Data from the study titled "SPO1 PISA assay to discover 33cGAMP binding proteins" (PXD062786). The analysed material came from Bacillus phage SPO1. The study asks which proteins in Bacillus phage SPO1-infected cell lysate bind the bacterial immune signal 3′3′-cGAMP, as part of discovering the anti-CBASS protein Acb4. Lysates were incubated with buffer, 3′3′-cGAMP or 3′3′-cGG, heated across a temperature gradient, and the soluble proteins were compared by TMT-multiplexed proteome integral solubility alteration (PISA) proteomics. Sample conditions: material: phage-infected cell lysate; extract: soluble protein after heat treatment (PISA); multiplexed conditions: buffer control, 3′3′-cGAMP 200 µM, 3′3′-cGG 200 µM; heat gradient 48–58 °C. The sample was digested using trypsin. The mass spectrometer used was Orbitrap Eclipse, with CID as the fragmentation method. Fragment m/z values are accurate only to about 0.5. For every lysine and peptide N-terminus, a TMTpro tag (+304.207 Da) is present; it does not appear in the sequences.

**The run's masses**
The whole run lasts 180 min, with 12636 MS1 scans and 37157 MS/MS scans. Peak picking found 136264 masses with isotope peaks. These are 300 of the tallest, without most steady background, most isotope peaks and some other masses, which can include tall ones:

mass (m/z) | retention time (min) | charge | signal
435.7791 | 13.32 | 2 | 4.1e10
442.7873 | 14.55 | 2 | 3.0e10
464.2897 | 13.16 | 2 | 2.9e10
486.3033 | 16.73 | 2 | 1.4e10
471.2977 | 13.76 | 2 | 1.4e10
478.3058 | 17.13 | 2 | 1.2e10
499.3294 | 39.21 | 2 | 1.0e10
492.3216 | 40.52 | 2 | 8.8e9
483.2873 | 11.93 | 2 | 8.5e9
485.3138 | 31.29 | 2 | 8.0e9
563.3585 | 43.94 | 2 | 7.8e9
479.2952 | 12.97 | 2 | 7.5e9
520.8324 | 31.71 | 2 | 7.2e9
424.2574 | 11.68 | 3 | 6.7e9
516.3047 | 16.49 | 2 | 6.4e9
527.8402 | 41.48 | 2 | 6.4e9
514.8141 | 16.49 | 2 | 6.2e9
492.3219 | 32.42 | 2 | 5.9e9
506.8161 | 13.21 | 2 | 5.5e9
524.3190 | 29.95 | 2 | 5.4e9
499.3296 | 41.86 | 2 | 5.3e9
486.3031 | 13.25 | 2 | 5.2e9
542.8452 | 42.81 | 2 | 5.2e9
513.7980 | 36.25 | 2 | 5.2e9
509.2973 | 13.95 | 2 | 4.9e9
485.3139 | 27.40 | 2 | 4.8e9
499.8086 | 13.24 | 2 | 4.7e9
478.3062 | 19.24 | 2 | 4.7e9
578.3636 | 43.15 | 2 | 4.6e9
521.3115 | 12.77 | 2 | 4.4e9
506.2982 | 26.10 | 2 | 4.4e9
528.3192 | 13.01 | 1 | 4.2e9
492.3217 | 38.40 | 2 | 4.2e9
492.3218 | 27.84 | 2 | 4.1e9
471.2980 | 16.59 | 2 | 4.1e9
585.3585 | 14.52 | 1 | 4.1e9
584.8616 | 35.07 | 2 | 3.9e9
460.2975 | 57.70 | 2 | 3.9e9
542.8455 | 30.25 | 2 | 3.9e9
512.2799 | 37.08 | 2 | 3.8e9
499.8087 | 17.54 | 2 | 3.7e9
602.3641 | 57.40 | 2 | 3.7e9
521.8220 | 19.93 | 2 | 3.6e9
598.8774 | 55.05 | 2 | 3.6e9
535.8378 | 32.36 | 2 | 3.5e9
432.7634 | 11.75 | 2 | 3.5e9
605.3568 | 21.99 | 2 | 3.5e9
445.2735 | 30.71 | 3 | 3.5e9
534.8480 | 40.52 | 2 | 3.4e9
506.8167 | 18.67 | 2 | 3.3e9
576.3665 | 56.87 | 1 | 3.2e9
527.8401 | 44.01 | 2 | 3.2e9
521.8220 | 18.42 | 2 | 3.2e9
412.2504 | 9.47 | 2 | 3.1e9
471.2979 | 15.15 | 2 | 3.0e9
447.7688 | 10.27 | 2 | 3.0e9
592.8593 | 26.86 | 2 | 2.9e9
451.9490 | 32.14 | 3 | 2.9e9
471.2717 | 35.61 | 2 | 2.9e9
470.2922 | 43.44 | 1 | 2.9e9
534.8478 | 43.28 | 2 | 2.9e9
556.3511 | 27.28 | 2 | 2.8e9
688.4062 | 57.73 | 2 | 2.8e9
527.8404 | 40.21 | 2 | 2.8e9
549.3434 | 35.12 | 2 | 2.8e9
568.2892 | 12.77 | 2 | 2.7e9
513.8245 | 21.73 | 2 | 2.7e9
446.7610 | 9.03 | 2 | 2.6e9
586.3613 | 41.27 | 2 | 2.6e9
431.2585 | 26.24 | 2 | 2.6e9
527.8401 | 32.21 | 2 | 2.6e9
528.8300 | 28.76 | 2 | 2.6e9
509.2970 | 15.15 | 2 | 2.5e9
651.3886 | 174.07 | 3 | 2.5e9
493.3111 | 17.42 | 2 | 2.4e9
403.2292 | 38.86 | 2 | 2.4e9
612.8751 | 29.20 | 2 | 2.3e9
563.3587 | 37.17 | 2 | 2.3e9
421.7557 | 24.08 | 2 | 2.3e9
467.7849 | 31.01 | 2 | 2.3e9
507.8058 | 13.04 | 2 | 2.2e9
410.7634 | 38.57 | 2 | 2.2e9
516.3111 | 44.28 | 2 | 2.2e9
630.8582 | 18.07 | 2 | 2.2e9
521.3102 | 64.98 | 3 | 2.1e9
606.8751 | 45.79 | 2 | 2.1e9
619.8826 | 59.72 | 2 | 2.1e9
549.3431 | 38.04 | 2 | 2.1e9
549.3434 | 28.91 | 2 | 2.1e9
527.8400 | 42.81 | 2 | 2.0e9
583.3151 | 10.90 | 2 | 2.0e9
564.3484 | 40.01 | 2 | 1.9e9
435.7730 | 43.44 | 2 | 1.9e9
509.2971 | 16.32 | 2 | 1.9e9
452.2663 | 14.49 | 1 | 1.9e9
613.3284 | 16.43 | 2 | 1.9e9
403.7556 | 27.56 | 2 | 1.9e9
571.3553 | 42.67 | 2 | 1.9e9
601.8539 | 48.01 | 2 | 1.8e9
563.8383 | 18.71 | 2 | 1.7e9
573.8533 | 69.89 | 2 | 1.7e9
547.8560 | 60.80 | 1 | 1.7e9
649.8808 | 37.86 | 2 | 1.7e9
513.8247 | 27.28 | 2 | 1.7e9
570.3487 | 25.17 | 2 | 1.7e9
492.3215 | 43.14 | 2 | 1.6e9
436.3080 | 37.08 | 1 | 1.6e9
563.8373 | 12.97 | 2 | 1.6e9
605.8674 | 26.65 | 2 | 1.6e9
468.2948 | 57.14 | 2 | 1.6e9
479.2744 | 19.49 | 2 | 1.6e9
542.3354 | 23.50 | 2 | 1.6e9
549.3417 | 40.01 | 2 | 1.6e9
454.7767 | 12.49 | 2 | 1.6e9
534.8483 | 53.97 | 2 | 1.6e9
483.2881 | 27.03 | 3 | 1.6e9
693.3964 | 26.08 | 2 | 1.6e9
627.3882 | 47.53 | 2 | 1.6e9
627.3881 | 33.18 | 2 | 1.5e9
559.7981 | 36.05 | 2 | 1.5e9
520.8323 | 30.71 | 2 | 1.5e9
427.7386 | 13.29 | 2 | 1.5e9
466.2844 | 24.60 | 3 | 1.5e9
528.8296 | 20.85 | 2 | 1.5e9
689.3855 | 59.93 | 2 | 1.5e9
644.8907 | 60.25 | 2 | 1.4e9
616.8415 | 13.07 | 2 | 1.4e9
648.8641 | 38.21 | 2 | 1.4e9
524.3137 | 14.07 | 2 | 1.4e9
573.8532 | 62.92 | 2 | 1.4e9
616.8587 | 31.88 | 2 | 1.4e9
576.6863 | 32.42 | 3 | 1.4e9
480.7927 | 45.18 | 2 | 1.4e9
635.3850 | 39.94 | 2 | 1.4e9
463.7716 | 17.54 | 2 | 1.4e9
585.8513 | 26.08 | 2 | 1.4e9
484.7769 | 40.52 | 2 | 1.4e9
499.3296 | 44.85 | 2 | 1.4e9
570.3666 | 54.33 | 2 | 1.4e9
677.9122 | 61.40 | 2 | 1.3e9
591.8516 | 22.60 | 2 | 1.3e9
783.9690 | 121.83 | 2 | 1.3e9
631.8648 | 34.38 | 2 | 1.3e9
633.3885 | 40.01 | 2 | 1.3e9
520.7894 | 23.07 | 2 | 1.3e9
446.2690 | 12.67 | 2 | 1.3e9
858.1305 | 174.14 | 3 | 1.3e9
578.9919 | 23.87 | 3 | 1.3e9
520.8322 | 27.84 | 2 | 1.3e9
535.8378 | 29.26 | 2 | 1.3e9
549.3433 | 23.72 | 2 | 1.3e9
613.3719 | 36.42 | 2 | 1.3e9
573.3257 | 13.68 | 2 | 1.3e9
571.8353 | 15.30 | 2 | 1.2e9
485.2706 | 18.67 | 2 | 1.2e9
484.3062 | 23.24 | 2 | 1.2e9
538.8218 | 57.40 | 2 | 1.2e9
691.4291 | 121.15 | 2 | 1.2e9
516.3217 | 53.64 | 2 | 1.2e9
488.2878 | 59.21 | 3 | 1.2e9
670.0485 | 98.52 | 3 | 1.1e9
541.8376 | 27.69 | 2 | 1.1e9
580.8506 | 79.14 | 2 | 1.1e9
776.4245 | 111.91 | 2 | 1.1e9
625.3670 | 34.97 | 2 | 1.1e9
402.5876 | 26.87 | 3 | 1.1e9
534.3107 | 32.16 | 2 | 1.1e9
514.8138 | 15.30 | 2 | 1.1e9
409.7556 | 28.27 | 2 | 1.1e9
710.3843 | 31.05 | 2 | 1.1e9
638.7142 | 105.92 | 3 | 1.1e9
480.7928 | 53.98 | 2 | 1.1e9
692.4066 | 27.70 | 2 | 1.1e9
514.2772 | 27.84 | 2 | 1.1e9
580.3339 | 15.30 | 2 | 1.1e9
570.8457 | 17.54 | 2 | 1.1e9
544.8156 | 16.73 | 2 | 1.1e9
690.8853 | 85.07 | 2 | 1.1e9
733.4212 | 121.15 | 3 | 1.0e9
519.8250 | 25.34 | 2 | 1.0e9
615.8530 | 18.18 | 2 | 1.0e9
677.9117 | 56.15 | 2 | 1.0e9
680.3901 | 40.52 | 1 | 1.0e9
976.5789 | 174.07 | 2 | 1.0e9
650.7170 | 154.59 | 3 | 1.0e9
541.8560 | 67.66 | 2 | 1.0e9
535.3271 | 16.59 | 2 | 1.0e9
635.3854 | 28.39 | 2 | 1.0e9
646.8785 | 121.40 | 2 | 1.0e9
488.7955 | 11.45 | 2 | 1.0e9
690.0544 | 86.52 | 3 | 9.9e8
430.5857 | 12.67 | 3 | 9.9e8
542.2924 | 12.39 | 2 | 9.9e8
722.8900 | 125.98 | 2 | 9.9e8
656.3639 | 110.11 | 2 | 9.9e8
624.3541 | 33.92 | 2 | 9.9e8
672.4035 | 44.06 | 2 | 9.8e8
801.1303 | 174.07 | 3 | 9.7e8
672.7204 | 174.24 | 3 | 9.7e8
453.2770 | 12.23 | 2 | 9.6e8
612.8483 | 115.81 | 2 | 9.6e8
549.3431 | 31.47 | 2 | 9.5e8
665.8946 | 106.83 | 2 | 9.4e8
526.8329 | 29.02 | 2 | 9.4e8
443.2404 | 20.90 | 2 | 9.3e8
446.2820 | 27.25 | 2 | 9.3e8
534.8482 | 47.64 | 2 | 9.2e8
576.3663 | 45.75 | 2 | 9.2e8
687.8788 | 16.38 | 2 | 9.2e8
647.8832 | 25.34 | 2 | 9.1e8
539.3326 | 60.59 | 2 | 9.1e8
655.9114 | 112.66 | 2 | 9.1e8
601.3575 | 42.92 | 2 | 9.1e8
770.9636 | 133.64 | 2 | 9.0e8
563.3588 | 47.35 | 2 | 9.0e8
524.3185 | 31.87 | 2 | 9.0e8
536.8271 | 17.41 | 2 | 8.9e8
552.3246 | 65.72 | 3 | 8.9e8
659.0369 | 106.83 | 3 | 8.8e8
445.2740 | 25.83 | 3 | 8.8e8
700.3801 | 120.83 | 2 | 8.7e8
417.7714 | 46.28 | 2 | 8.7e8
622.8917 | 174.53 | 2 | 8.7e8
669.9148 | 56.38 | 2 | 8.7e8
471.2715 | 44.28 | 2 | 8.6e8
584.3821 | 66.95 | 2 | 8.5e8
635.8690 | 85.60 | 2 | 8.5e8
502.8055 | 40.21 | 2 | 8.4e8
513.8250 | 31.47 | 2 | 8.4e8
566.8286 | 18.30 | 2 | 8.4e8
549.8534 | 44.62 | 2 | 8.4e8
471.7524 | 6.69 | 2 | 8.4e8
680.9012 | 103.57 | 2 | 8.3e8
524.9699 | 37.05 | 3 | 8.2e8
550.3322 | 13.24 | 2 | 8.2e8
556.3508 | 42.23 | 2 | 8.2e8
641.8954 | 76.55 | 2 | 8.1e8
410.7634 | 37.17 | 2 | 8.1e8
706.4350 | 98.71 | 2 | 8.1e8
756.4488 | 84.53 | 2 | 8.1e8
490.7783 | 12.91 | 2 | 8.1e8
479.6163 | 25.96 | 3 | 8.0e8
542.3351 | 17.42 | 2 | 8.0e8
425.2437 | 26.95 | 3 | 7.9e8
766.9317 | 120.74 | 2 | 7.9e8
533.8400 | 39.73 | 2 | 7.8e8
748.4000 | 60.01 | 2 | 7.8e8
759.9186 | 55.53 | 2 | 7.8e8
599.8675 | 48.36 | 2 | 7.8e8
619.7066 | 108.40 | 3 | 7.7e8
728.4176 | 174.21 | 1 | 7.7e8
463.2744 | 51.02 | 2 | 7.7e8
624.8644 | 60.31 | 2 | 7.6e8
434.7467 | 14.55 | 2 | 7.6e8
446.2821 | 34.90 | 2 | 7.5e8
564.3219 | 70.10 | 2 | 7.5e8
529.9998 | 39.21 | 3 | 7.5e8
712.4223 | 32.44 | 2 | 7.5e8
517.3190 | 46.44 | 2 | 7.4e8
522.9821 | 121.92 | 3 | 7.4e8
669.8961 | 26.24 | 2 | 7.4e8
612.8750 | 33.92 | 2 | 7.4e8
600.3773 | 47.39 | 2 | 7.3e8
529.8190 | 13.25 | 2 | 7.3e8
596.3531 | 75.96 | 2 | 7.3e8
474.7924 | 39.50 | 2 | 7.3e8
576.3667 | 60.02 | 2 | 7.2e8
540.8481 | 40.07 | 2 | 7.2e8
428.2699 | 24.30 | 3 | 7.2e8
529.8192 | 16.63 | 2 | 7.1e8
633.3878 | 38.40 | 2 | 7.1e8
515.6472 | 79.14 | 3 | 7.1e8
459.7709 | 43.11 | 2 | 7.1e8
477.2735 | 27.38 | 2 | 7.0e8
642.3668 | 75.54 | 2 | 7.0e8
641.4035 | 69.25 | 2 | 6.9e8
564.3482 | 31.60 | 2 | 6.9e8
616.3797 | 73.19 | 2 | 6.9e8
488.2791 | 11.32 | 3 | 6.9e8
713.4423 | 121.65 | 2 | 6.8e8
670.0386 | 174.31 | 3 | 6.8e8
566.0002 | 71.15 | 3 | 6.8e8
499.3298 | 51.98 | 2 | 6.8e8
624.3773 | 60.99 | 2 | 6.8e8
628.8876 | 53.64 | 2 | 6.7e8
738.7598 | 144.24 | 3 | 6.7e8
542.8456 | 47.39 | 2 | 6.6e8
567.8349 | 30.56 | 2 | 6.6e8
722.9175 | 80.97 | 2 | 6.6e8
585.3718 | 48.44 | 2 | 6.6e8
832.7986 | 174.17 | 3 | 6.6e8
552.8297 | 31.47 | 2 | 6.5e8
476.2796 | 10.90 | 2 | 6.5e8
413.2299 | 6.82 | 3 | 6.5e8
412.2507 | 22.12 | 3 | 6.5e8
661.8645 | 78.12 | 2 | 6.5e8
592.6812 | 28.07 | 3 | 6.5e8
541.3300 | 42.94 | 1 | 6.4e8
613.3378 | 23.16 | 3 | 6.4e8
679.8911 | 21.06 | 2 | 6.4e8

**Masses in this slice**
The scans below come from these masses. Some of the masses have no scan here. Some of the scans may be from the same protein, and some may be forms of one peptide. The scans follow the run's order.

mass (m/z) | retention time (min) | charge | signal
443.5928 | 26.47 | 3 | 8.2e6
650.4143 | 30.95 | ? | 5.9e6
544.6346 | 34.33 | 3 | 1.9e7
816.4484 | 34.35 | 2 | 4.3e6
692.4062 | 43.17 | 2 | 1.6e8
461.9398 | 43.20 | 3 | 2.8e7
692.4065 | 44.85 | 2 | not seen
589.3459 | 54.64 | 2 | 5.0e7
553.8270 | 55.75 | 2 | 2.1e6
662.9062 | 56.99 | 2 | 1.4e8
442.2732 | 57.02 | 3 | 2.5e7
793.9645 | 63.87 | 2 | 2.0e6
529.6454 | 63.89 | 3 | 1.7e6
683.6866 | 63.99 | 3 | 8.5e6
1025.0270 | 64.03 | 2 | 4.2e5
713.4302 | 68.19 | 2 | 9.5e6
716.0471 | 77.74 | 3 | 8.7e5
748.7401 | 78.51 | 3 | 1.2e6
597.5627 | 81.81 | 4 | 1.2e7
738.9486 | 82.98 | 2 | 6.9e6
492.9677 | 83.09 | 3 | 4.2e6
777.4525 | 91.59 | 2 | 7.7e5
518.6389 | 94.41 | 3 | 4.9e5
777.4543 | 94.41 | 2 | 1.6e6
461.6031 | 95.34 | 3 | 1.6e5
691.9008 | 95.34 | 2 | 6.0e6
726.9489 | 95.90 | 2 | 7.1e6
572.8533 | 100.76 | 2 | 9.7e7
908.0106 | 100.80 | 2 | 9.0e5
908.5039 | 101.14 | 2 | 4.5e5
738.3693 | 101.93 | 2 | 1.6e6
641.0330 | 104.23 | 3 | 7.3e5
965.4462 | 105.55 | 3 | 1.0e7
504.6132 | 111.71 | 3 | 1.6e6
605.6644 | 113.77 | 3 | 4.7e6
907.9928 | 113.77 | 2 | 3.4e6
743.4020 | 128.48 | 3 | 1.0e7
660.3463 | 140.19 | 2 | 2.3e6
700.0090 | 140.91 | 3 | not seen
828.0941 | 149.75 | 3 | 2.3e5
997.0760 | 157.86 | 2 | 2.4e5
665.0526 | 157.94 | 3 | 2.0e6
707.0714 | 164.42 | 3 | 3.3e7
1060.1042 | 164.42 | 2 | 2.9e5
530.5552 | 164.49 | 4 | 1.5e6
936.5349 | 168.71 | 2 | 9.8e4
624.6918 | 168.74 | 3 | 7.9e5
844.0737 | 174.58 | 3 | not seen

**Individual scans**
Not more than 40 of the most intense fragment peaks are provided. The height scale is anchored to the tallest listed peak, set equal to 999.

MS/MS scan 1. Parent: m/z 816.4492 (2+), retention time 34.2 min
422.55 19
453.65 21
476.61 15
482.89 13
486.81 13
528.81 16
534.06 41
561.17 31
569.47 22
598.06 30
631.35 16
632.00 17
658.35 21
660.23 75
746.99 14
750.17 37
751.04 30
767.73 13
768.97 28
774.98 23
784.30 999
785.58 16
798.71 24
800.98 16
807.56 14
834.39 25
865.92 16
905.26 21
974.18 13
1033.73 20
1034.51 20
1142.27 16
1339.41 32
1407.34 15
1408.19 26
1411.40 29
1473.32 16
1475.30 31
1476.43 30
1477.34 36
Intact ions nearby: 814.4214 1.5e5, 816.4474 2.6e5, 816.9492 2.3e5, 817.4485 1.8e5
First choice: GQAVSASEM[+15.9949]K (prob. 90%)
Peak annotations: [(561.17, "b_3"), (598.06, "y_2"), (660.23, "b_4"), (905.26, "b_7")]

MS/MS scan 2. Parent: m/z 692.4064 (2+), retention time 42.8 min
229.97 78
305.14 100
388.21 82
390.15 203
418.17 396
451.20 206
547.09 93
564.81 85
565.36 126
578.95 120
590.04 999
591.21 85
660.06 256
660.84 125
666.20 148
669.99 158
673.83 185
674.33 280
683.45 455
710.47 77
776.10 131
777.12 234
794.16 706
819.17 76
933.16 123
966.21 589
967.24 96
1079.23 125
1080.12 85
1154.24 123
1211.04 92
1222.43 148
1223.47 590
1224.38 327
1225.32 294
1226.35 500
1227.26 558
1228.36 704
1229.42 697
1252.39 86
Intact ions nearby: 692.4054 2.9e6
First choice: LGDQTNK (prob. 98%)
Peak annotations: [(390.15, "a_1"), (418.17, "b_1"), (451.20, "y_1"), (547.09, "y_2-H2O"), (565.36, "y_2"), (590.04, "b_3"), (591.21, "b_3 isotope"), (666.20, "y_3"), (683.45, "precursor-H2O++"), (794.16, "y_4"), (819.17, "b_5"), (933.16, "b_6"), (966.21, "y_6"), (967.24, "y_6 isotope")]

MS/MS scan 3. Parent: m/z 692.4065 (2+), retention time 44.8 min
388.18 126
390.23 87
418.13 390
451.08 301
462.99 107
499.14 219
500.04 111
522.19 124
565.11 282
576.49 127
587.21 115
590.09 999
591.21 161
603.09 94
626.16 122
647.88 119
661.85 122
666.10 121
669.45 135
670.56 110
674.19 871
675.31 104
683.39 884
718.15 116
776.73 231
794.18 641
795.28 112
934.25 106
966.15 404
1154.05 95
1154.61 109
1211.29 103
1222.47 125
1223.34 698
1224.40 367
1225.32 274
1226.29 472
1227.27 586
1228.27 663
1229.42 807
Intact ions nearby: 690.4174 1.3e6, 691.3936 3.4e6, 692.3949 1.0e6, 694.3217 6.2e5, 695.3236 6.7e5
Same precursor as scan 2, but 2 min later. Recurring here: that scan's b_1, b_3, y_1, y_2, y_3, y_4 and y_6.
First choice: LGDQTNK (prob. 95%)
Peak annotations: [(390.23, "a_1"), (418.13, "b_1"), (451.08, "y_1"), (565.11, "y_2"), (590.09, "b_3"), (591.21, "b_3 isotope"), (666.10, "y_3"), (683.39, "precursor-H2O++"), (718.15, "b_4"), (794.18, "y_4"), (795.28, "y_4 isotope"), (966.15, "y_6")]

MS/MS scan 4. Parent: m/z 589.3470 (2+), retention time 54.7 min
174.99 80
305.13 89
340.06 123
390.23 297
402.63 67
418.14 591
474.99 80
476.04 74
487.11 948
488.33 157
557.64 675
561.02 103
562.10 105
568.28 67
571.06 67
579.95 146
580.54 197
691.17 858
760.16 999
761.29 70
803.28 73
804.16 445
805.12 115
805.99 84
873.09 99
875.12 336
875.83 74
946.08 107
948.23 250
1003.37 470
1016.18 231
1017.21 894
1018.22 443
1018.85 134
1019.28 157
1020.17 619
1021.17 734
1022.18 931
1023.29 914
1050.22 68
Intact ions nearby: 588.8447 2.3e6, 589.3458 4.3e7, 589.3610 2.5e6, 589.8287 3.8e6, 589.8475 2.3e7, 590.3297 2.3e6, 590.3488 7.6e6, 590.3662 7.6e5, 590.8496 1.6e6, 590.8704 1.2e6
First choice: IGSEIAQR (prob. 99%)
Peak annotations: [(174.99, "y_1"), (390.23, "a_1"), (418.14, "b_1"), (474.99, "b_2"), (487.11, "y_4"), (562.10, "b_3"), (579.95, "precursor-H2O++"), (691.17, "b_4"), (760.16, "y_7"), (761.29, "y_7 isotope"), (804.16, "b_5"), (805.12, "b_5 isotope"), (1003.37, "b_7")]

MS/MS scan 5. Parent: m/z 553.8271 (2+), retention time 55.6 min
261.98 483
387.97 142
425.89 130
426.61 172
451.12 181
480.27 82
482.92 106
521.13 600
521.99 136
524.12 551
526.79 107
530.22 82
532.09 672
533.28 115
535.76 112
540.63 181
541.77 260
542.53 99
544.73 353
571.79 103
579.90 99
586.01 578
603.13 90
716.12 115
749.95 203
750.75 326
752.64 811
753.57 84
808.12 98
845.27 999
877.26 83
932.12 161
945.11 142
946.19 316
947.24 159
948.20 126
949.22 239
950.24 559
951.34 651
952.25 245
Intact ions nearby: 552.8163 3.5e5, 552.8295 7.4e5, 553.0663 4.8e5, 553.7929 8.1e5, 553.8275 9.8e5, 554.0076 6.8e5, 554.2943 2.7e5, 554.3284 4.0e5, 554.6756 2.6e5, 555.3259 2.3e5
First choice: VNDLVSR (prob. 55%)
Peak annotations: [(261.98, "y_2"), (544.73, "precursor-H2O++"), (845.27, "b_5")]

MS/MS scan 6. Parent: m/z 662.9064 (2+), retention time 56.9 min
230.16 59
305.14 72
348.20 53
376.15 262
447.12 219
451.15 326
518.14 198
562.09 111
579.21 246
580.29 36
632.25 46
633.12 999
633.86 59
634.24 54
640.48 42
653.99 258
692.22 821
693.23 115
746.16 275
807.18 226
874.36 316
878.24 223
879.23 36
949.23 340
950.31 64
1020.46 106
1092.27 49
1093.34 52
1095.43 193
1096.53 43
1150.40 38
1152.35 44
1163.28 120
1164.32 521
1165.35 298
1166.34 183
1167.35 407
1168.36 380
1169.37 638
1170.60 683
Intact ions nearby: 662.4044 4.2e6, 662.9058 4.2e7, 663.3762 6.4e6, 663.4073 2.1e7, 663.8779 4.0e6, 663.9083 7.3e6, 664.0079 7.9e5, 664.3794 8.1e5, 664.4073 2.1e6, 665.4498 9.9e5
First choice: AAADIQK (prob. 99%)
Peak annotations: [(348.20, "a_1"), (376.15, "b_1"), (447.12, "b_2"), (451.15, "y_1"), (518.14, "b_3"), (562.09, "y_2-NH3"), (579.21, "y_2"), (580.29, "y_2 isotope"), (633.12, "b_4"), (653.99, "precursor-H2O++"), (692.22, "y_3"), (693.23, "y_3 isotope"), (746.16, "b_5"), (807.18, "y_4"), (874.36, "b_6"), (878.24, "y_5"), (879.23, "y_5 isotope"), (949.23, "y_6"), (950.31, "y_6 isotope")]

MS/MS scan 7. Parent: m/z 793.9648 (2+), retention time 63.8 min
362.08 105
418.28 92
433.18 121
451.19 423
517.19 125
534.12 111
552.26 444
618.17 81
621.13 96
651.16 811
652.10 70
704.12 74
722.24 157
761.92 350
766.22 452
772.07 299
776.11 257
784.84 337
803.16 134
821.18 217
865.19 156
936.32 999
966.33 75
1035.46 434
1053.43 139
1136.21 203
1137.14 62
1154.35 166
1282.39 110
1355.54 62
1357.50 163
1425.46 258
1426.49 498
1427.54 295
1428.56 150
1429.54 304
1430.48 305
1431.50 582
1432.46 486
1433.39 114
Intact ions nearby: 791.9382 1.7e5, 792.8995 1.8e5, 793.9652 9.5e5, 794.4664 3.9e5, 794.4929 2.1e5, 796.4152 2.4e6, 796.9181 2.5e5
First choice: GATSTVDVTK (prob. 99%)
Peak annotations: [(362.08, "b_1"), (451.19, "y_1"), (534.12, "b_3"), (552.26, "y_2"), (621.13, "b_4"), (651.16, "y_3"), (652.10, "y_3 isotope"), (704.12, "b_5-H2O"), (722.24, "b_5"), (766.22, "y_4"), (784.84, "precursor-H2O++"), (803.16, "b_6-H2O"), (821.18, "b_6"), (865.19, "y_5"), (936.32, "b_7"), (966.33, "y_6"), (1035.46, "b_8"), (1053.43, "y_7"), (1154.35, "y_8")]

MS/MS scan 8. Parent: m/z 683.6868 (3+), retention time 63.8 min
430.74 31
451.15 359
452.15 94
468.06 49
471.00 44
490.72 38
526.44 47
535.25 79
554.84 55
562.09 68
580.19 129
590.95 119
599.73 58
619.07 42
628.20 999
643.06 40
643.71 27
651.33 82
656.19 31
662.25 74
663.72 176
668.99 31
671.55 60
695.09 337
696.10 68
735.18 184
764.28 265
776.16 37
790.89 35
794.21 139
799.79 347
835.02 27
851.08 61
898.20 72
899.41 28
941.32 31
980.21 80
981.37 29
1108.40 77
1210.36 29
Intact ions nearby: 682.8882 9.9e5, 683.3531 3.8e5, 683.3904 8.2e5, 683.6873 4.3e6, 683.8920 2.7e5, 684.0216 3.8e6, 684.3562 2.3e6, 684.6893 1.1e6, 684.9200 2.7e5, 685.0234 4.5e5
First choice: M[+15.9949]AQISEQM[+15.9949]VDEK (prob. 99%)
Peak annotations: [(451.15, "y_1"), (490.72, "b_6++"), (535.25, "y_6++"), (554.84, "b_7++"), (580.19, "y_2"), (590.95, "y_7-H2O++ or y_7-NH3++"), (599.73, "y_7++"), (628.20, "b_8++"), (651.33, "b_3"), (695.09, "y_3"), (696.10, "y_3 isotope"), (735.18, "b_10++"), (764.28, "b_4"), (794.21, "y_4"), (799.79, "b_11++ or y_11++"), (941.32, "y_5"), (980.21, "b_6"), (981.37, "b_6 isotope"), (1108.40, "b_7")]

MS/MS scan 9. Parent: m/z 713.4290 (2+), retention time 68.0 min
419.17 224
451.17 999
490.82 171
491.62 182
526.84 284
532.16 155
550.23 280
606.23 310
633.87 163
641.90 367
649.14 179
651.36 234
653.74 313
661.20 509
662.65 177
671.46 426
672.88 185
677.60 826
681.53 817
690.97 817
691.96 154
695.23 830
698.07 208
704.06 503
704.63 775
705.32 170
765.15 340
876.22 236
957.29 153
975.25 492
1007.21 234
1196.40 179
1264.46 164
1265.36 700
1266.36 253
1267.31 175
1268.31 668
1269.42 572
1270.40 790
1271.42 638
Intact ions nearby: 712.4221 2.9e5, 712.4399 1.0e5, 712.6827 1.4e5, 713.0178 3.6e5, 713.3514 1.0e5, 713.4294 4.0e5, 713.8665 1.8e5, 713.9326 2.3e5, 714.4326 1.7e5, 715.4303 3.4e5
First choice: NIENSLK (prob. 60%)
Peak annotations: [(419.17, "b_1"), (451.17, "y_1"), (532.16, "b_2"), (651.36, "y_3"), (661.20, "b_3"), (704.63, "precursor-H2O++"), (765.15, "y_4"), (876.22, "y_5-H2O"), (957.29, "b_6-H2O"), (975.25, "b_6"), (1007.21, "y_6")]

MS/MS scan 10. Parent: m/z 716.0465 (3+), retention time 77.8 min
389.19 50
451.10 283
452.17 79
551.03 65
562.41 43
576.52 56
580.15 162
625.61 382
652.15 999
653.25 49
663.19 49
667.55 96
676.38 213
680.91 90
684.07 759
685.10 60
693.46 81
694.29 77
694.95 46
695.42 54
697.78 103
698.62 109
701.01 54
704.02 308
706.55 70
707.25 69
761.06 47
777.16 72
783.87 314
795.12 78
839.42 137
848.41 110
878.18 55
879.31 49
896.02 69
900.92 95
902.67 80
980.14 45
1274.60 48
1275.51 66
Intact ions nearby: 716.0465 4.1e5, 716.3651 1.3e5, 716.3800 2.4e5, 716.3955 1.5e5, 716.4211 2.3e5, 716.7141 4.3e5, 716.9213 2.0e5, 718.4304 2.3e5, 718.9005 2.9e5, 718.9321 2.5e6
First choice: QQSLDM[+15.9949]NLTNTEK (prob. 99%)
Peak annotations: [(451.10, "y_1"), (452.17, "y_1 isotope"), (580.15, "y_2"), (625.61, "b_8++"), (663.19, "y_3-H2O"), (667.55, "b_9-H2O++ or b_9-NH3++"), (676.38, "b_9++"), (684.07, "y_9-H2O++"), (693.46, "y_9++"), (761.06, "b_4"), (777.16, "y_4-H2O"), (783.87, "b_11++"), (795.12, "y_4"), (839.42, "b_12-H2O++"), (848.41, "b_12++ or y_12-H2O++"), (878.18, "y_5-H2O")]

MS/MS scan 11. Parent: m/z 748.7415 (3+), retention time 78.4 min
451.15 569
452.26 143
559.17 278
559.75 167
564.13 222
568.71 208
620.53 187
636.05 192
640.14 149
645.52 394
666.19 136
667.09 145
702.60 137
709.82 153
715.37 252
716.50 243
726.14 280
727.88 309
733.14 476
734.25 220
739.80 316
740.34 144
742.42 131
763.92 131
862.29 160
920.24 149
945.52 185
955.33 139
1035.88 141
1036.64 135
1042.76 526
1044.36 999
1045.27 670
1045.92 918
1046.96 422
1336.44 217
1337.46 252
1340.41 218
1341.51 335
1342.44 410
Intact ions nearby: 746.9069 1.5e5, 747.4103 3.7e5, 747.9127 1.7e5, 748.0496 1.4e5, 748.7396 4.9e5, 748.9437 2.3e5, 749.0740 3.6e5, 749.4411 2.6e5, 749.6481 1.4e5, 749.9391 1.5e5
First choice: TSFVSEGDRVEPGQK (prob. 99%)
Peak annotations: [(451.15, "y_1"), (452.26, "y_1 isotope"), (559.17, "y_7++"), (564.13, "b_8++"), (636.05, "y_3"), (640.14, "b_3"), (645.52, "y_9++"), (709.82, "y_10++"), (715.37, "y_4-H2O"), (733.14, "y_4"), (734.25, "y_4 isotope"), (862.29, "y_5"), (920.24, "y_14++"), (955.33, "b_6")]

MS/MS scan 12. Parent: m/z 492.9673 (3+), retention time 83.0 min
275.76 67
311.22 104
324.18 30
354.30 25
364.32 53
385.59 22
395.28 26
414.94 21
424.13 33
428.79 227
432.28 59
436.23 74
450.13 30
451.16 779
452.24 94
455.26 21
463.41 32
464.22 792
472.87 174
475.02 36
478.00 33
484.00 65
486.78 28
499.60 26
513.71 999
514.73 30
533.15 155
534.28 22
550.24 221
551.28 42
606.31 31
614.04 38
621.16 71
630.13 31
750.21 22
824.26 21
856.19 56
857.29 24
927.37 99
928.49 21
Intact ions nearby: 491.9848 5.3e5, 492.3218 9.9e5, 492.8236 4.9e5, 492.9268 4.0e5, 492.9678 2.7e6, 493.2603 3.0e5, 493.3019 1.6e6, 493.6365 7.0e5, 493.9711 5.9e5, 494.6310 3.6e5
First choice: VEPPEAVK (prob. 99%)
Peak annotations: [(311.22, "y_3++"), (424.13, "y_5++"), (428.79, "b_5++"), (451.16, "y_1"), (452.24, "y_1 isotope"), (464.22, "b_6++"), (472.87, "y_6++"), (513.71, "b_7++"), (533.15, "b_2"), (534.28, "b_2 isotope"), (550.24, "y_2"), (551.28, "y_2 isotope"), (630.13, "b_3"), (927.37, "b_6"), (928.49, "b_6 isotope")]

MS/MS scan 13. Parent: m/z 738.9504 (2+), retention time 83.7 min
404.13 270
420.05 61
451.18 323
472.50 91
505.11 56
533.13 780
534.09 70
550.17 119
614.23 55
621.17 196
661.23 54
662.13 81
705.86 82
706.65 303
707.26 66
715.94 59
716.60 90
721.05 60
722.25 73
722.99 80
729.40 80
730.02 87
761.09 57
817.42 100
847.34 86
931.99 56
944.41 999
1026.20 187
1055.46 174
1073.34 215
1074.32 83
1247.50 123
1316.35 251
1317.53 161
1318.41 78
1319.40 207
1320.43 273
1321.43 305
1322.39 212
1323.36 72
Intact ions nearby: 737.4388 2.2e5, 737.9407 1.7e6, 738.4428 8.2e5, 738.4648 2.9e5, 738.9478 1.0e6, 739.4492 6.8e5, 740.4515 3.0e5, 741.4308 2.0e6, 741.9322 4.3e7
The same neutral mass as scan 12, in a different charge state. Recurring here: scan 12's b_2, y_1, y_2 and y_6++.
First choice: VEPPEAVK (prob. 98%)
Peak annotations: [(404.13, "b_1"), (451.18, "y_1"), (472.50, "y_6++"), (505.11, "a_2"), (533.13, "b_2"), (534.09, "b_2 isotope"), (550.17, "y_2"), (621.17, "y_3"), (730.02, "precursor-H2O++"), (847.34, "y_5"), (944.41, "y_6"), (1055.46, "y_7-H2O"), (1073.34, "y_7"), (1074.32, "y_7 isotope")]

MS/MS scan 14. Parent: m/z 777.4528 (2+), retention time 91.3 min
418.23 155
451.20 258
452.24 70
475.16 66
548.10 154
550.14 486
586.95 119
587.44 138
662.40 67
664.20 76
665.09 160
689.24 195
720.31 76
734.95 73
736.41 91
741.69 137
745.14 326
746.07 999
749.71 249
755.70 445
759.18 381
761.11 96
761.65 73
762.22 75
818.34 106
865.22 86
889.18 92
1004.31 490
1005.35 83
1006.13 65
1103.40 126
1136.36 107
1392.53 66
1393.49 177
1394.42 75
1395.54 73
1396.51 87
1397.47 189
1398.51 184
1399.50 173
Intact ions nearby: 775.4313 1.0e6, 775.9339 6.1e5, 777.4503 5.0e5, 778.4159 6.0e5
First choice: LGVDEADVK (prob. 99%)
Peak annotations: [(418.23, "b_1"), (451.20, "y_1"), (452.24, "y_1 isotope"), (475.16, "b_2"), (550.14, "y_2"), (665.09, "y_3"), (689.24, "b_4"), (736.41, "y_4"), (818.34, "b_5"), (865.22, "y_5"), (889.18, "b_6"), (1004.31, "b_7"), (1005.35, "b_7 isotope"), (1103.40, "b_8"), (1136.36, "y_8")]

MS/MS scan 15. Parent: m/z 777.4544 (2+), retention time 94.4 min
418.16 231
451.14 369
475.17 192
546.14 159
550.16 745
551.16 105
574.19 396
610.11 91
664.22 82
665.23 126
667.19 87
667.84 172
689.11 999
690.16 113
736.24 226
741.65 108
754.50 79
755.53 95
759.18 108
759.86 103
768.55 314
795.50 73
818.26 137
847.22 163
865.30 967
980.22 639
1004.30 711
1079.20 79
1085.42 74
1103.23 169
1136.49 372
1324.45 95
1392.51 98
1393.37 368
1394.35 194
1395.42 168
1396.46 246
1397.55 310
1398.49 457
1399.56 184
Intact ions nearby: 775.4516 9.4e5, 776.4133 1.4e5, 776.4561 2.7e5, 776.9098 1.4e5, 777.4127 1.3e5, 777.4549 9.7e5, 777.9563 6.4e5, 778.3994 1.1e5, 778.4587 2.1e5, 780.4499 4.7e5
Same precursor as scan 14, but 3 min later. The peaks in common include that scan's b_5, b_7, y_1, y_2, y_3, y_4, y_5 and y_8.
First choice: LGVDEADVK (prob. 99%)
Peak annotations: [(418.16, "b_1"), (451.14, "y_1"), (475.17, "b_2"), (546.14, "a_3"), (550.16, "y_2"), (551.16, "y_2 isotope"), (574.19, "b_3"), (665.23, "y_3"), (689.11, "b_4"), (690.16, "b_4 isotope"), (736.24, "y_4"), (768.55, "precursor-H2O++"), (818.26, "b_5"), (847.22, "y_5-H2O"), (865.30, "y_5"), (980.22, "y_6"), (1004.30, "b_7"), (1085.42, "b_8-H2O"), (1136.49, "y_8")]

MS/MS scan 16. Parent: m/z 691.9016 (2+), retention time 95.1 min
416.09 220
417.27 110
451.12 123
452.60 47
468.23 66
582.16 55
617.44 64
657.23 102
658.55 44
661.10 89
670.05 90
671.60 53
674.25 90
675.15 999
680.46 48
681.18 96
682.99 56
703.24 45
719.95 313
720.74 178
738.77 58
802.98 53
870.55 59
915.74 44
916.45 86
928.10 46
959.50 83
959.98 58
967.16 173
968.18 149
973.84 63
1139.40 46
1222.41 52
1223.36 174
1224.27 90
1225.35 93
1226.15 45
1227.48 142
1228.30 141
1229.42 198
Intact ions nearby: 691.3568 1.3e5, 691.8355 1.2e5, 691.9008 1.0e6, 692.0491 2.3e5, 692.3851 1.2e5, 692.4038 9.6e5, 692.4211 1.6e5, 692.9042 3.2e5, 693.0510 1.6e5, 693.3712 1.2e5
First choice: YLVATDVAAR (prob. 90%)
Peak annotations: [(416.09, "y_4"), (468.23, "b_1"), (680.46, "b_3"), (682.99, "precursor-H2O++"), (703.24, "y_7")]

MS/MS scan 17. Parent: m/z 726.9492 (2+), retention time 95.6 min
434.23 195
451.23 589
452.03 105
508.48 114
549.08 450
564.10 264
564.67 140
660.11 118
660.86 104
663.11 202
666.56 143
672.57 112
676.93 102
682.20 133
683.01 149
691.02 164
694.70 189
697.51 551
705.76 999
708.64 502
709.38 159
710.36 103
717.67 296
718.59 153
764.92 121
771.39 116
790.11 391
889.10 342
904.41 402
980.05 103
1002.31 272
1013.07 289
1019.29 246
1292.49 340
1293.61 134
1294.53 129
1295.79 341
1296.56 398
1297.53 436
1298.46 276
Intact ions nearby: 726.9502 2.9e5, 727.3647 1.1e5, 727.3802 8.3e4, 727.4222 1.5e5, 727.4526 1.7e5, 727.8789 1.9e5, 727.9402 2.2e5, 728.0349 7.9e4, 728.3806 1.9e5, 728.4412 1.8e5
First choice: EDQIVIK (prob. 80%)
Peak annotations: [(434.23, "b_1 or y_1-NH3"), (451.23, "y_1"), (452.03, "y_1 isotope"), (549.08, "b_2"), (564.10, "y_2"), (660.11, "b_3-NH3"), (663.11, "y_3"), (676.93, "b_3"), (717.67, "precursor-H2O++"), (790.11, "b_4"), (889.10, "b_5"), (904.41, "y_5"), (1002.31, "b_6"), (1019.29, "y_6")]

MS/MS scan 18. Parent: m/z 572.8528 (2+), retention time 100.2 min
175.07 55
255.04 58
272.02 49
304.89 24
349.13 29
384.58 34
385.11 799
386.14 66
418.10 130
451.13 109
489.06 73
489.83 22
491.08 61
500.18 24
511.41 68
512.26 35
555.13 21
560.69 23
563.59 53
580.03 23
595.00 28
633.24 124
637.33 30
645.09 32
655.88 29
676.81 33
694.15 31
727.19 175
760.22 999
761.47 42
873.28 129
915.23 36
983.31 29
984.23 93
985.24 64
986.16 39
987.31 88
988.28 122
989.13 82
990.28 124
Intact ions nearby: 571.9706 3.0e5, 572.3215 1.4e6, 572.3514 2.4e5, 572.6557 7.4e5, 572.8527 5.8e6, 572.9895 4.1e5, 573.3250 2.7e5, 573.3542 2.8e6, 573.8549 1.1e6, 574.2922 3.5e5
First choice: IAGVDIPR (prob. 99%)
Peak annotations: [(175.07, "y_1"), (255.04, "y_2-NH3"), (272.02, "y_2"), (385.11, "y_3"), (386.14, "y_3 isotope"), (418.10, "b_1"), (489.06, "b_2"), (500.18, "y_4"), (727.19, "y_7"), (760.22, "b_5"), (873.28, "b_6")]

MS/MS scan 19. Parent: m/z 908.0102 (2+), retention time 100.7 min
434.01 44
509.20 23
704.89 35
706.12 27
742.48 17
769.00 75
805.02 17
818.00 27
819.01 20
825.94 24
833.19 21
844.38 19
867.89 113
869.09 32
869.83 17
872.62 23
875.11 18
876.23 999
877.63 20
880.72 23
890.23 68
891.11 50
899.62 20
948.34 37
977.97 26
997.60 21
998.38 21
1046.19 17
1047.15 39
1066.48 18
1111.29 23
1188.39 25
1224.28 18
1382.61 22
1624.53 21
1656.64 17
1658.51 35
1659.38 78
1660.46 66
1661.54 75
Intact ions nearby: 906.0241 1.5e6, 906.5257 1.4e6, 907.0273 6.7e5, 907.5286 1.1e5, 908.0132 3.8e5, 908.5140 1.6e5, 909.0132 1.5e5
First choice: EGTLIEVM[+15.9949]NGK (prob. 90%)
Peak annotations: [(769.00, "y_4"), (818.00, "b_5")]

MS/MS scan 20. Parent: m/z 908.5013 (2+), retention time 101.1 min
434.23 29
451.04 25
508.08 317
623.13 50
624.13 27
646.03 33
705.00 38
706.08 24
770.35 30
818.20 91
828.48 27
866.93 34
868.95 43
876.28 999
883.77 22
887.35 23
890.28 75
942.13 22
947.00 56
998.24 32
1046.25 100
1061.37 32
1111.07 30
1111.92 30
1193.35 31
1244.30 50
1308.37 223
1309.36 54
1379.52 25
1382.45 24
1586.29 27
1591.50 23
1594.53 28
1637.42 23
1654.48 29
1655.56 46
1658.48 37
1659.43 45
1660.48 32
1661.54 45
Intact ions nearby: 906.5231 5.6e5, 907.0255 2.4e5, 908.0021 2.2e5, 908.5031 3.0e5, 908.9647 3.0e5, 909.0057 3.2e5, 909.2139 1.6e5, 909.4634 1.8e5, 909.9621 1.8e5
First choice: EGTLIEVM[+15.9949]N[+0.9840]GK (prob. 99%)
Peak annotations: [(451.04, "y_1"), (508.08, "y_2"), (623.13, "y_3"), (624.13, "y_3 isotope"), (705.00, "b_4"), (818.20, "b_5"), (998.24, "y_6"), (1046.25, "b_7"), (1193.35, "b_8"), (1308.37, "b_9"), (1309.36, "b_9 isotope"), (1382.45, "y_10")]

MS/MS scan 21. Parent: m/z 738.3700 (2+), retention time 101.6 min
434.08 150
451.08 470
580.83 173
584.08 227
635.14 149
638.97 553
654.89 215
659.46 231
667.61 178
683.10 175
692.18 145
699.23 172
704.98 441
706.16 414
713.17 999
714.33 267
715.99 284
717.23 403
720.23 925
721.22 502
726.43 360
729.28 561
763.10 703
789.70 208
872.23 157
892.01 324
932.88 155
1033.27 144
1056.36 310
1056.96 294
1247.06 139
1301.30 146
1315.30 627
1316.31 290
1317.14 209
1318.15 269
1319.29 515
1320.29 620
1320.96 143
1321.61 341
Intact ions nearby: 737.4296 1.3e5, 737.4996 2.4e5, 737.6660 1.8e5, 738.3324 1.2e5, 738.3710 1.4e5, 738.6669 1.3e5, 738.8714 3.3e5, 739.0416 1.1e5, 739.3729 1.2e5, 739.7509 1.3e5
First choice: DEVDEYFVR (prob. 90%)
Peak annotations: [(584.08, "y_4"), (713.17, "y_5"), (714.33, "y_5 isotope"), (729.28, "precursor-H2O++"), (763.10, "b_4"), (892.01, "b_5"), (1056.36, "y_8"), (1301.30, "b_8")]

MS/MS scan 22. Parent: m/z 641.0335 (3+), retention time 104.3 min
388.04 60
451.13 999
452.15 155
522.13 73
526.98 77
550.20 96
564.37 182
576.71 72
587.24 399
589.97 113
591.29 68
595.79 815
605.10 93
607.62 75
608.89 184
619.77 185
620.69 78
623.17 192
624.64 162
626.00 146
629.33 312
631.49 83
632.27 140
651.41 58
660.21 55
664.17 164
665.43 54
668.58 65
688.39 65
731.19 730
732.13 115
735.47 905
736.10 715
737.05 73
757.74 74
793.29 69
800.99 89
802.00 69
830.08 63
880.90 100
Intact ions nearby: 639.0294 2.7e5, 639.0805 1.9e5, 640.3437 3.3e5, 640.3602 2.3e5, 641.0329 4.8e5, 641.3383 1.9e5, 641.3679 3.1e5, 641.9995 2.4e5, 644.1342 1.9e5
First choice: ELLAPGNEENVK (prob. 98%)
Peak annotations: [(451.13, "y_1"), (452.15, "y_1 isotope"), (550.20, "y_2"), (595.79, "y_8++"), (629.33, "b_9++"), (631.49, "y_9++"), (632.27, "a_3"), (660.21, "b_3"), (664.17, "y_3"), (731.19, "b_4"), (732.13, "b_4 isotope"), (736.10, "b_11++"), (793.29, "y_4")]

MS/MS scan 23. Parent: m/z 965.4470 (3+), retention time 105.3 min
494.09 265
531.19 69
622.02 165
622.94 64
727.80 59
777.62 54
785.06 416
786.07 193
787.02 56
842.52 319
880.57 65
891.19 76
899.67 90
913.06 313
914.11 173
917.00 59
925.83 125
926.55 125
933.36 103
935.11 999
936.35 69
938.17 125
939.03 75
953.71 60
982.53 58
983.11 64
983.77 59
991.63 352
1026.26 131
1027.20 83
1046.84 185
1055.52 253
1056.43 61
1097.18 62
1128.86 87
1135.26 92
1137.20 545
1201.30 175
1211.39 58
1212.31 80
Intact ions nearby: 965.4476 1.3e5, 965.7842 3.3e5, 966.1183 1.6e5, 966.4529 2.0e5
First choice: ILVM[+31.9898]NEDGTMNENALQYQGM[+15.9949]DR (prob. 20%); else ILVMNEDGTM[+31.9898]NENALQYQGM[+15.9949]DR (prob. 15%)
Positional isomers that this scan does not fully resolve.
Peak annotations, assuming the first: [(494.09, "y_4"), (531.19, "b_2"), (622.02, "y_5"), (622.94, "y_5 isotope"), (727.80, "y_12++"), (777.62, "b_11++"), (785.06, "y_6"), (786.07, "y_6 isotope"), (842.52, "b_12++"), (899.67, "b_13++"), (913.06, "y_7"), (914.11, "y_7 isotope"), (925.83, "b_14-H2O++"), (935.11, "b_14++"), (982.53, "b_15-H2O++"), (991.63, "b_15++"), (1026.26, "y_8"), (1027.20, "y_8 isotope"), (1055.52, "b_16++"), (1097.18, "y_9"), (1137.20, "b_17++"), (1201.30, "b_18++"), (1211.39, "y_10")]

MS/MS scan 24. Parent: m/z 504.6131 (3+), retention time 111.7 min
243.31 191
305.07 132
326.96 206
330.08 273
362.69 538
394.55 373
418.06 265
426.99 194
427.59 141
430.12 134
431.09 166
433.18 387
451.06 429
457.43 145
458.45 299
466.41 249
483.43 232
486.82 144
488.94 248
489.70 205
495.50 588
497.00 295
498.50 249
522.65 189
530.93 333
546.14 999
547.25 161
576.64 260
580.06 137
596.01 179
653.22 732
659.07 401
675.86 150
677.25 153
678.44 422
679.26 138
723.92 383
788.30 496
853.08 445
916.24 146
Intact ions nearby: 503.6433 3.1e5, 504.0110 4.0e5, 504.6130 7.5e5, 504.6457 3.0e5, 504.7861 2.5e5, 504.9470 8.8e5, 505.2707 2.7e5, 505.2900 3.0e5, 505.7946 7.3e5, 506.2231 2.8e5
First choice: QLLEAGVHFGH (prob. 99%)
Peak annotations: [(326.96, "y_6++"), (362.69, "y_7++"), (418.06, "y_8-H2O++"), (426.99, "y_8++"), (430.12, "b_5++"), (433.18, "b_1"), (458.45, "b_6++"), (483.43, "y_9++"), (497.00, "y_4"), (498.50, "precursor-H2O+++"), (546.14, "b_2"), (547.25, "b_2 isotope"), (576.64, "b_8++"), (596.01, "y_5"), (653.22, "y_6"), (659.07, "b_3"), (678.44, "b_10++"), (723.92, "y_7"), (788.30, "b_4"), (853.08, "y_8"), (916.24, "b_6")]

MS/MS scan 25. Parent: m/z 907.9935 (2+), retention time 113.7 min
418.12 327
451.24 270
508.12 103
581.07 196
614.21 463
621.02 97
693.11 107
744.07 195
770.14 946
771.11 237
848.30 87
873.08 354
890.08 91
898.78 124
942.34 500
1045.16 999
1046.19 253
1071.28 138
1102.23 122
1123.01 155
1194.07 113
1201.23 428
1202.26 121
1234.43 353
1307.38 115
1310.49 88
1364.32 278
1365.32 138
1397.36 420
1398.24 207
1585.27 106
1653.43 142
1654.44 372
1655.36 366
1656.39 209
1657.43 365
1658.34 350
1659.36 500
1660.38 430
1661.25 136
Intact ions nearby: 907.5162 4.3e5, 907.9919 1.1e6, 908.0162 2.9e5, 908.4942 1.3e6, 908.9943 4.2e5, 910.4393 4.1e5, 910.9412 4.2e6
First choice: LYYEGDGVYK (prob. 99%)
Peak annotations: [(418.12, "b_1"), (451.24, "y_1"), (581.07, "b_2"), (614.21, "y_2"), (744.07, "b_3"), (770.14, "y_4"), (771.11, "y_4 isotope"), (873.08, "b_4"), (898.78, "precursor-H2O++"), (942.34, "y_6"), (1045.16, "b_6"), (1046.19, "b_6 isotope"), (1071.28, "y_7"), (1102.23, "b_7"), (1201.23, "b_8"), (1202.26, "b_8 isotope"), (1234.43, "y_8"), (1364.32, "b_9"), (1365.32, "b_9 isotope"), (1397.36, "y_9"), (1398.24, "y_9 isotope")]

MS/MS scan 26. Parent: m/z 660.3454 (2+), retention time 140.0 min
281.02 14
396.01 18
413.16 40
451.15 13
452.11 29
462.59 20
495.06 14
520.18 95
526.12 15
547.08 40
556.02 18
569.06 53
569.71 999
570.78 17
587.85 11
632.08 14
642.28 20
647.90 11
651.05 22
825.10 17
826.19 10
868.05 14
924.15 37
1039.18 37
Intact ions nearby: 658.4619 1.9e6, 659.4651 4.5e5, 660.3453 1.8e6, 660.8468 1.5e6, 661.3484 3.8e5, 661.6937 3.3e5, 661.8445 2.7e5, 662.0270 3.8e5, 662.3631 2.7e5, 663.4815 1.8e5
First choice: M[+15.9949]PYIVDVY (prob. 80%)
Peak annotations: [(452.11, "b_1"), (520.18, "b_6++"), (651.05, "precursor-H2O++"), (924.15, "b_5"), (1039.18, "b_6")]

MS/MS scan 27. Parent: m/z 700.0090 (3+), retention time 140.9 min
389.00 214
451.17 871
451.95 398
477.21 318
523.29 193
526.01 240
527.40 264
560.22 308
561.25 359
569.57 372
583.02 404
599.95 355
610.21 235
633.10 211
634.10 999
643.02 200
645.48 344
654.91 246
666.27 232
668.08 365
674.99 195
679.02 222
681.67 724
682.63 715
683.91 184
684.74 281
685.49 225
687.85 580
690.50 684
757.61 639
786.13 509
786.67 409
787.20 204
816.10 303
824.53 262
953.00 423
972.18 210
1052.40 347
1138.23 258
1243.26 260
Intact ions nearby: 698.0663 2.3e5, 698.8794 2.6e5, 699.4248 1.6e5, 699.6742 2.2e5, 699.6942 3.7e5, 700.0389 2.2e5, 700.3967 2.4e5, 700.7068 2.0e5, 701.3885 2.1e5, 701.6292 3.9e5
First choice: IDSFDAVSDM[+15.9949]IGSTYR at M+1 (prob. 70%)
Peak annotations: [(523.29, "y_9++"), (526.01, "y_4"), (561.25, "b_8-H2O++"), (583.02, "y_5"), (666.27, "y_12++"), (679.02, "y_6-NH3"), (757.61, "b_11++"), (786.13, "b_12++"), (953.00, "b_15-H2O++ or b_6"), (1052.40, "b_7")]

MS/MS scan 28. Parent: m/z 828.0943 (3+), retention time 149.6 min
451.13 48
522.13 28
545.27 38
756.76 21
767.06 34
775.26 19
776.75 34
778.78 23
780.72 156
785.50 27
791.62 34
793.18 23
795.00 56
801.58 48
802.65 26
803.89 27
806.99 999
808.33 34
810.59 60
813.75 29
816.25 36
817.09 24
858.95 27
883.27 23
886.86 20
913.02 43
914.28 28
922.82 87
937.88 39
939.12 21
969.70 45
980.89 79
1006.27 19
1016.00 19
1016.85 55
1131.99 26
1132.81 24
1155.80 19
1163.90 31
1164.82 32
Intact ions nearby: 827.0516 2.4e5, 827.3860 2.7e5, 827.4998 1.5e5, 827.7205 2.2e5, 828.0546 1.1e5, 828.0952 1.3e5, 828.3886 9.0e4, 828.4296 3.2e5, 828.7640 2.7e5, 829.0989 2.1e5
First choice: unknown

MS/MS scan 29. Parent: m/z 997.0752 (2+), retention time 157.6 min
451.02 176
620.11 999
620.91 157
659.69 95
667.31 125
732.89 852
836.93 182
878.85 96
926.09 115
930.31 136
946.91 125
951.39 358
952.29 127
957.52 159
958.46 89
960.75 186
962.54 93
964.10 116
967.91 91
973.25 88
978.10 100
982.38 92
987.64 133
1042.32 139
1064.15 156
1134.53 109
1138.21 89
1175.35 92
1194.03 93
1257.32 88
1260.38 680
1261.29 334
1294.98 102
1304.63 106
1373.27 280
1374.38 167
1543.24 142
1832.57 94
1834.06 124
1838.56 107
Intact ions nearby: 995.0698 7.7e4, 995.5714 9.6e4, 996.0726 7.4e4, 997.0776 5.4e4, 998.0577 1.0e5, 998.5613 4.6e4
First choice: EADIPVINGLTDK (prob. 98%)
Peak annotations: [(451.02, "y_1"), (620.11, "b_3"), (667.31, "y_3"), (951.39, "y_6"), (952.29, "y_6 isotope"), (987.64, "precursor-H2O++"), (1042.32, "b_7"), (1260.38, "y_9"), (1261.29, "y_9 isotope")]

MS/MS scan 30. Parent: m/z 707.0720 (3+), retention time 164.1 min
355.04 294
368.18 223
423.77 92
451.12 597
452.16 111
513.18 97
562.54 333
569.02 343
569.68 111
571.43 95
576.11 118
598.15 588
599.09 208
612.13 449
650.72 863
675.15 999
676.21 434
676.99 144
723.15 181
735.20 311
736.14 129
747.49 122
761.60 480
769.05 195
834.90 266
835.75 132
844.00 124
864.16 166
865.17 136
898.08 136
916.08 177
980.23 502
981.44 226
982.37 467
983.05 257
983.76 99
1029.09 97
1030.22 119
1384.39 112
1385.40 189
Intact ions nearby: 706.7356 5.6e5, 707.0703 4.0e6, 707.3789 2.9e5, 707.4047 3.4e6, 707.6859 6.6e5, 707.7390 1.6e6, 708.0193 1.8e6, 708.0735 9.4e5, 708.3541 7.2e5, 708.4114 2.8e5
First choice: EAAVPQEIIEHFK (prob. 99%)
Peak annotations: [(368.18, "y_3++"), (451.12, "y_1"), (452.16, "y_1 isotope"), (562.54, "y_12+++ or b_8-H2O++"), (571.43, "b_8++"), (576.11, "b_3"), (598.15, "y_2"), (599.09, "y_2 isotope"), (675.15, "b_4"), (676.21, "b_4 isotope"), (723.15, "y_9++"), (735.20, "y_3"), (736.14, "y_3 isotope"), (761.60, "b_11++"), (834.90, "b_12++"), (864.16, "y_4")]

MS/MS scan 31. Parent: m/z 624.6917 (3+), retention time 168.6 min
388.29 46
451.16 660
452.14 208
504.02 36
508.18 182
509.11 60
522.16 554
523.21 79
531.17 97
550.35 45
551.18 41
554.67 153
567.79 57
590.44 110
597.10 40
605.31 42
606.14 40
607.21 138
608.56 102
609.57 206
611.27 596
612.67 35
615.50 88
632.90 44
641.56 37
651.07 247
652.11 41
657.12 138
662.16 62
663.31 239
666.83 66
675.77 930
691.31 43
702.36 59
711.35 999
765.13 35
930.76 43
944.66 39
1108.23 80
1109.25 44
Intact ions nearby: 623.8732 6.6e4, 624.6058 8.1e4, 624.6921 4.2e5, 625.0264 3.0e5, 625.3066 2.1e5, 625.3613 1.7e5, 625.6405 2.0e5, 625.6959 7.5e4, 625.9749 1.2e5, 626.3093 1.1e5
First choice: LISM[+15.9949]LDDLEAK (prob. 99%)
Peak annotations: [(451.16, "y_1"), (452.14, "y_1 isotope"), (522.16, "y_2"), (523.21, "y_2 isotope"), (531.17, "b_2"), (554.67, "b_7++ or y_7++"), (611.27, "b_8++"), (651.07, "y_3"), (652.11, "y_3 isotope"), (662.16, "y_9-H2O++"), (666.83, "b_9-H2O++"), (675.77, "b_9++"), (702.36, "b_10-H2O++"), (711.35, "b_10++"), (765.13, "b_4")]

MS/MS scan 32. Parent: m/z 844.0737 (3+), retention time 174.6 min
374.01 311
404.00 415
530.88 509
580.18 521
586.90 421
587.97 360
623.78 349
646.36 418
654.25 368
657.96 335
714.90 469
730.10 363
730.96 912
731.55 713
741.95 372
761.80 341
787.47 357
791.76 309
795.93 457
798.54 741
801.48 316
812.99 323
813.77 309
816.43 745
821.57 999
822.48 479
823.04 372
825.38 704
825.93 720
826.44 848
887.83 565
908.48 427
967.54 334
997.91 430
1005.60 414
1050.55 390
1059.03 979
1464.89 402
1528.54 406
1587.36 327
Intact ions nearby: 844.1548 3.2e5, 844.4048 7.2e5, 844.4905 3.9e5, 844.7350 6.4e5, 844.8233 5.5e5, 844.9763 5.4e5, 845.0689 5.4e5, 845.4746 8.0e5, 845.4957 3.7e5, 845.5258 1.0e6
First choice: unassigned

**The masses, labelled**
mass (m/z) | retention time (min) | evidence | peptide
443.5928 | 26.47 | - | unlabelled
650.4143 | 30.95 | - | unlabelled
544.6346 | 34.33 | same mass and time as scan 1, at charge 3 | GQAVSASEM[+15.9949]K
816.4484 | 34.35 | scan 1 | GQAVSASEM[+15.9949]K
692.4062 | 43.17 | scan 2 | LGDQTNK
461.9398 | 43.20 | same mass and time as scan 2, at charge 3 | LGDQTNK
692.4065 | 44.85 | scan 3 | LGDQTNK
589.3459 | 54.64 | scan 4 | IGSEIAQR
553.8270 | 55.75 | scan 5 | VNDLVSR (uncertain)
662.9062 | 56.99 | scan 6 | AAADIQK
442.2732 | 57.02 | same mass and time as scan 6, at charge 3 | AAADIQK
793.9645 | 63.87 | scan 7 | GATSTVDVTK
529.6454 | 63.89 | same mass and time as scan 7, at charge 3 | GATSTVDVTK
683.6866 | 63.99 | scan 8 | M[+15.9949]AQISEQM[+15.9949]VDEK
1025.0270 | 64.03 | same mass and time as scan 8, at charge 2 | M[+15.9949]AQISEQM[+15.9949]VDEK
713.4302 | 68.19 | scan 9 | NIENSLK (uncertain)
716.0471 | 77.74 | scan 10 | QQSLDM[+15.9949]NLTNTEK
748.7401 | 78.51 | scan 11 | TSFVSEGDRVEPGQK
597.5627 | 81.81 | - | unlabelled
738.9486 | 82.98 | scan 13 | VEPPEAVK
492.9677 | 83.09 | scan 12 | VEPPEAVK
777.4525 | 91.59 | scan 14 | LGVDEADVK
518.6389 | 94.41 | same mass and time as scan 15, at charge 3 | LGVDEADVK
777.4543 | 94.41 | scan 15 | LGVDEADVK
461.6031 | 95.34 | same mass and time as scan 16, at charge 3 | YLVATDVAAR
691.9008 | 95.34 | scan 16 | YLVATDVAAR
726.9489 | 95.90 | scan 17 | EDQIVIK (uncertain)
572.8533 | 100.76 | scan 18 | IAGVDIPR
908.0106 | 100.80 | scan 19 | EGTLIEVM[+15.9949]NGK
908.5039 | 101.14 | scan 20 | EGTLIEVM[+15.9949]N[+0.9840]GK
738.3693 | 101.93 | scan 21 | DEVDEYFVR
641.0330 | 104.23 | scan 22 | ELLAPGNEENVK
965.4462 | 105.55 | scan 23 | ILVM[+31.9898]NEDGTMNENALQYQGM[+15.9949]DR (only a guess)
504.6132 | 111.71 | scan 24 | QLLEAGVHFGH
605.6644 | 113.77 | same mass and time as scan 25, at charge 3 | LYYEGDGVYK
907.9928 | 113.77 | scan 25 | LYYEGDGVYK
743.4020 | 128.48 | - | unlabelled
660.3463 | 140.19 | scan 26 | M[+15.9949]PYIVDVY (uncertain)
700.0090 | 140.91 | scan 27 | IDSFDAVSDM[+15.9949]IGSTYR at M+1 (uncertain)
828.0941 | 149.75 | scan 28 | unlabelled
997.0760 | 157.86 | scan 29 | EADIPVINGLTDK
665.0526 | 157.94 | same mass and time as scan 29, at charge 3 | EADIPVINGLTDK
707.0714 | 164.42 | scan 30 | EAAVPQEIIEHFK
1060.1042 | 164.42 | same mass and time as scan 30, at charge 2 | EAAVPQEIIEHFK
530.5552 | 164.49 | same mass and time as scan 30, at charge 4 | EAAVPQEIIEHFK
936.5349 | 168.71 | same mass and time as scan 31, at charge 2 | LISM[+15.9949]LDDLEAK
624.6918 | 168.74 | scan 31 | LISM[+15.9949]LDDLEAK
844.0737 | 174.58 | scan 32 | unlabelled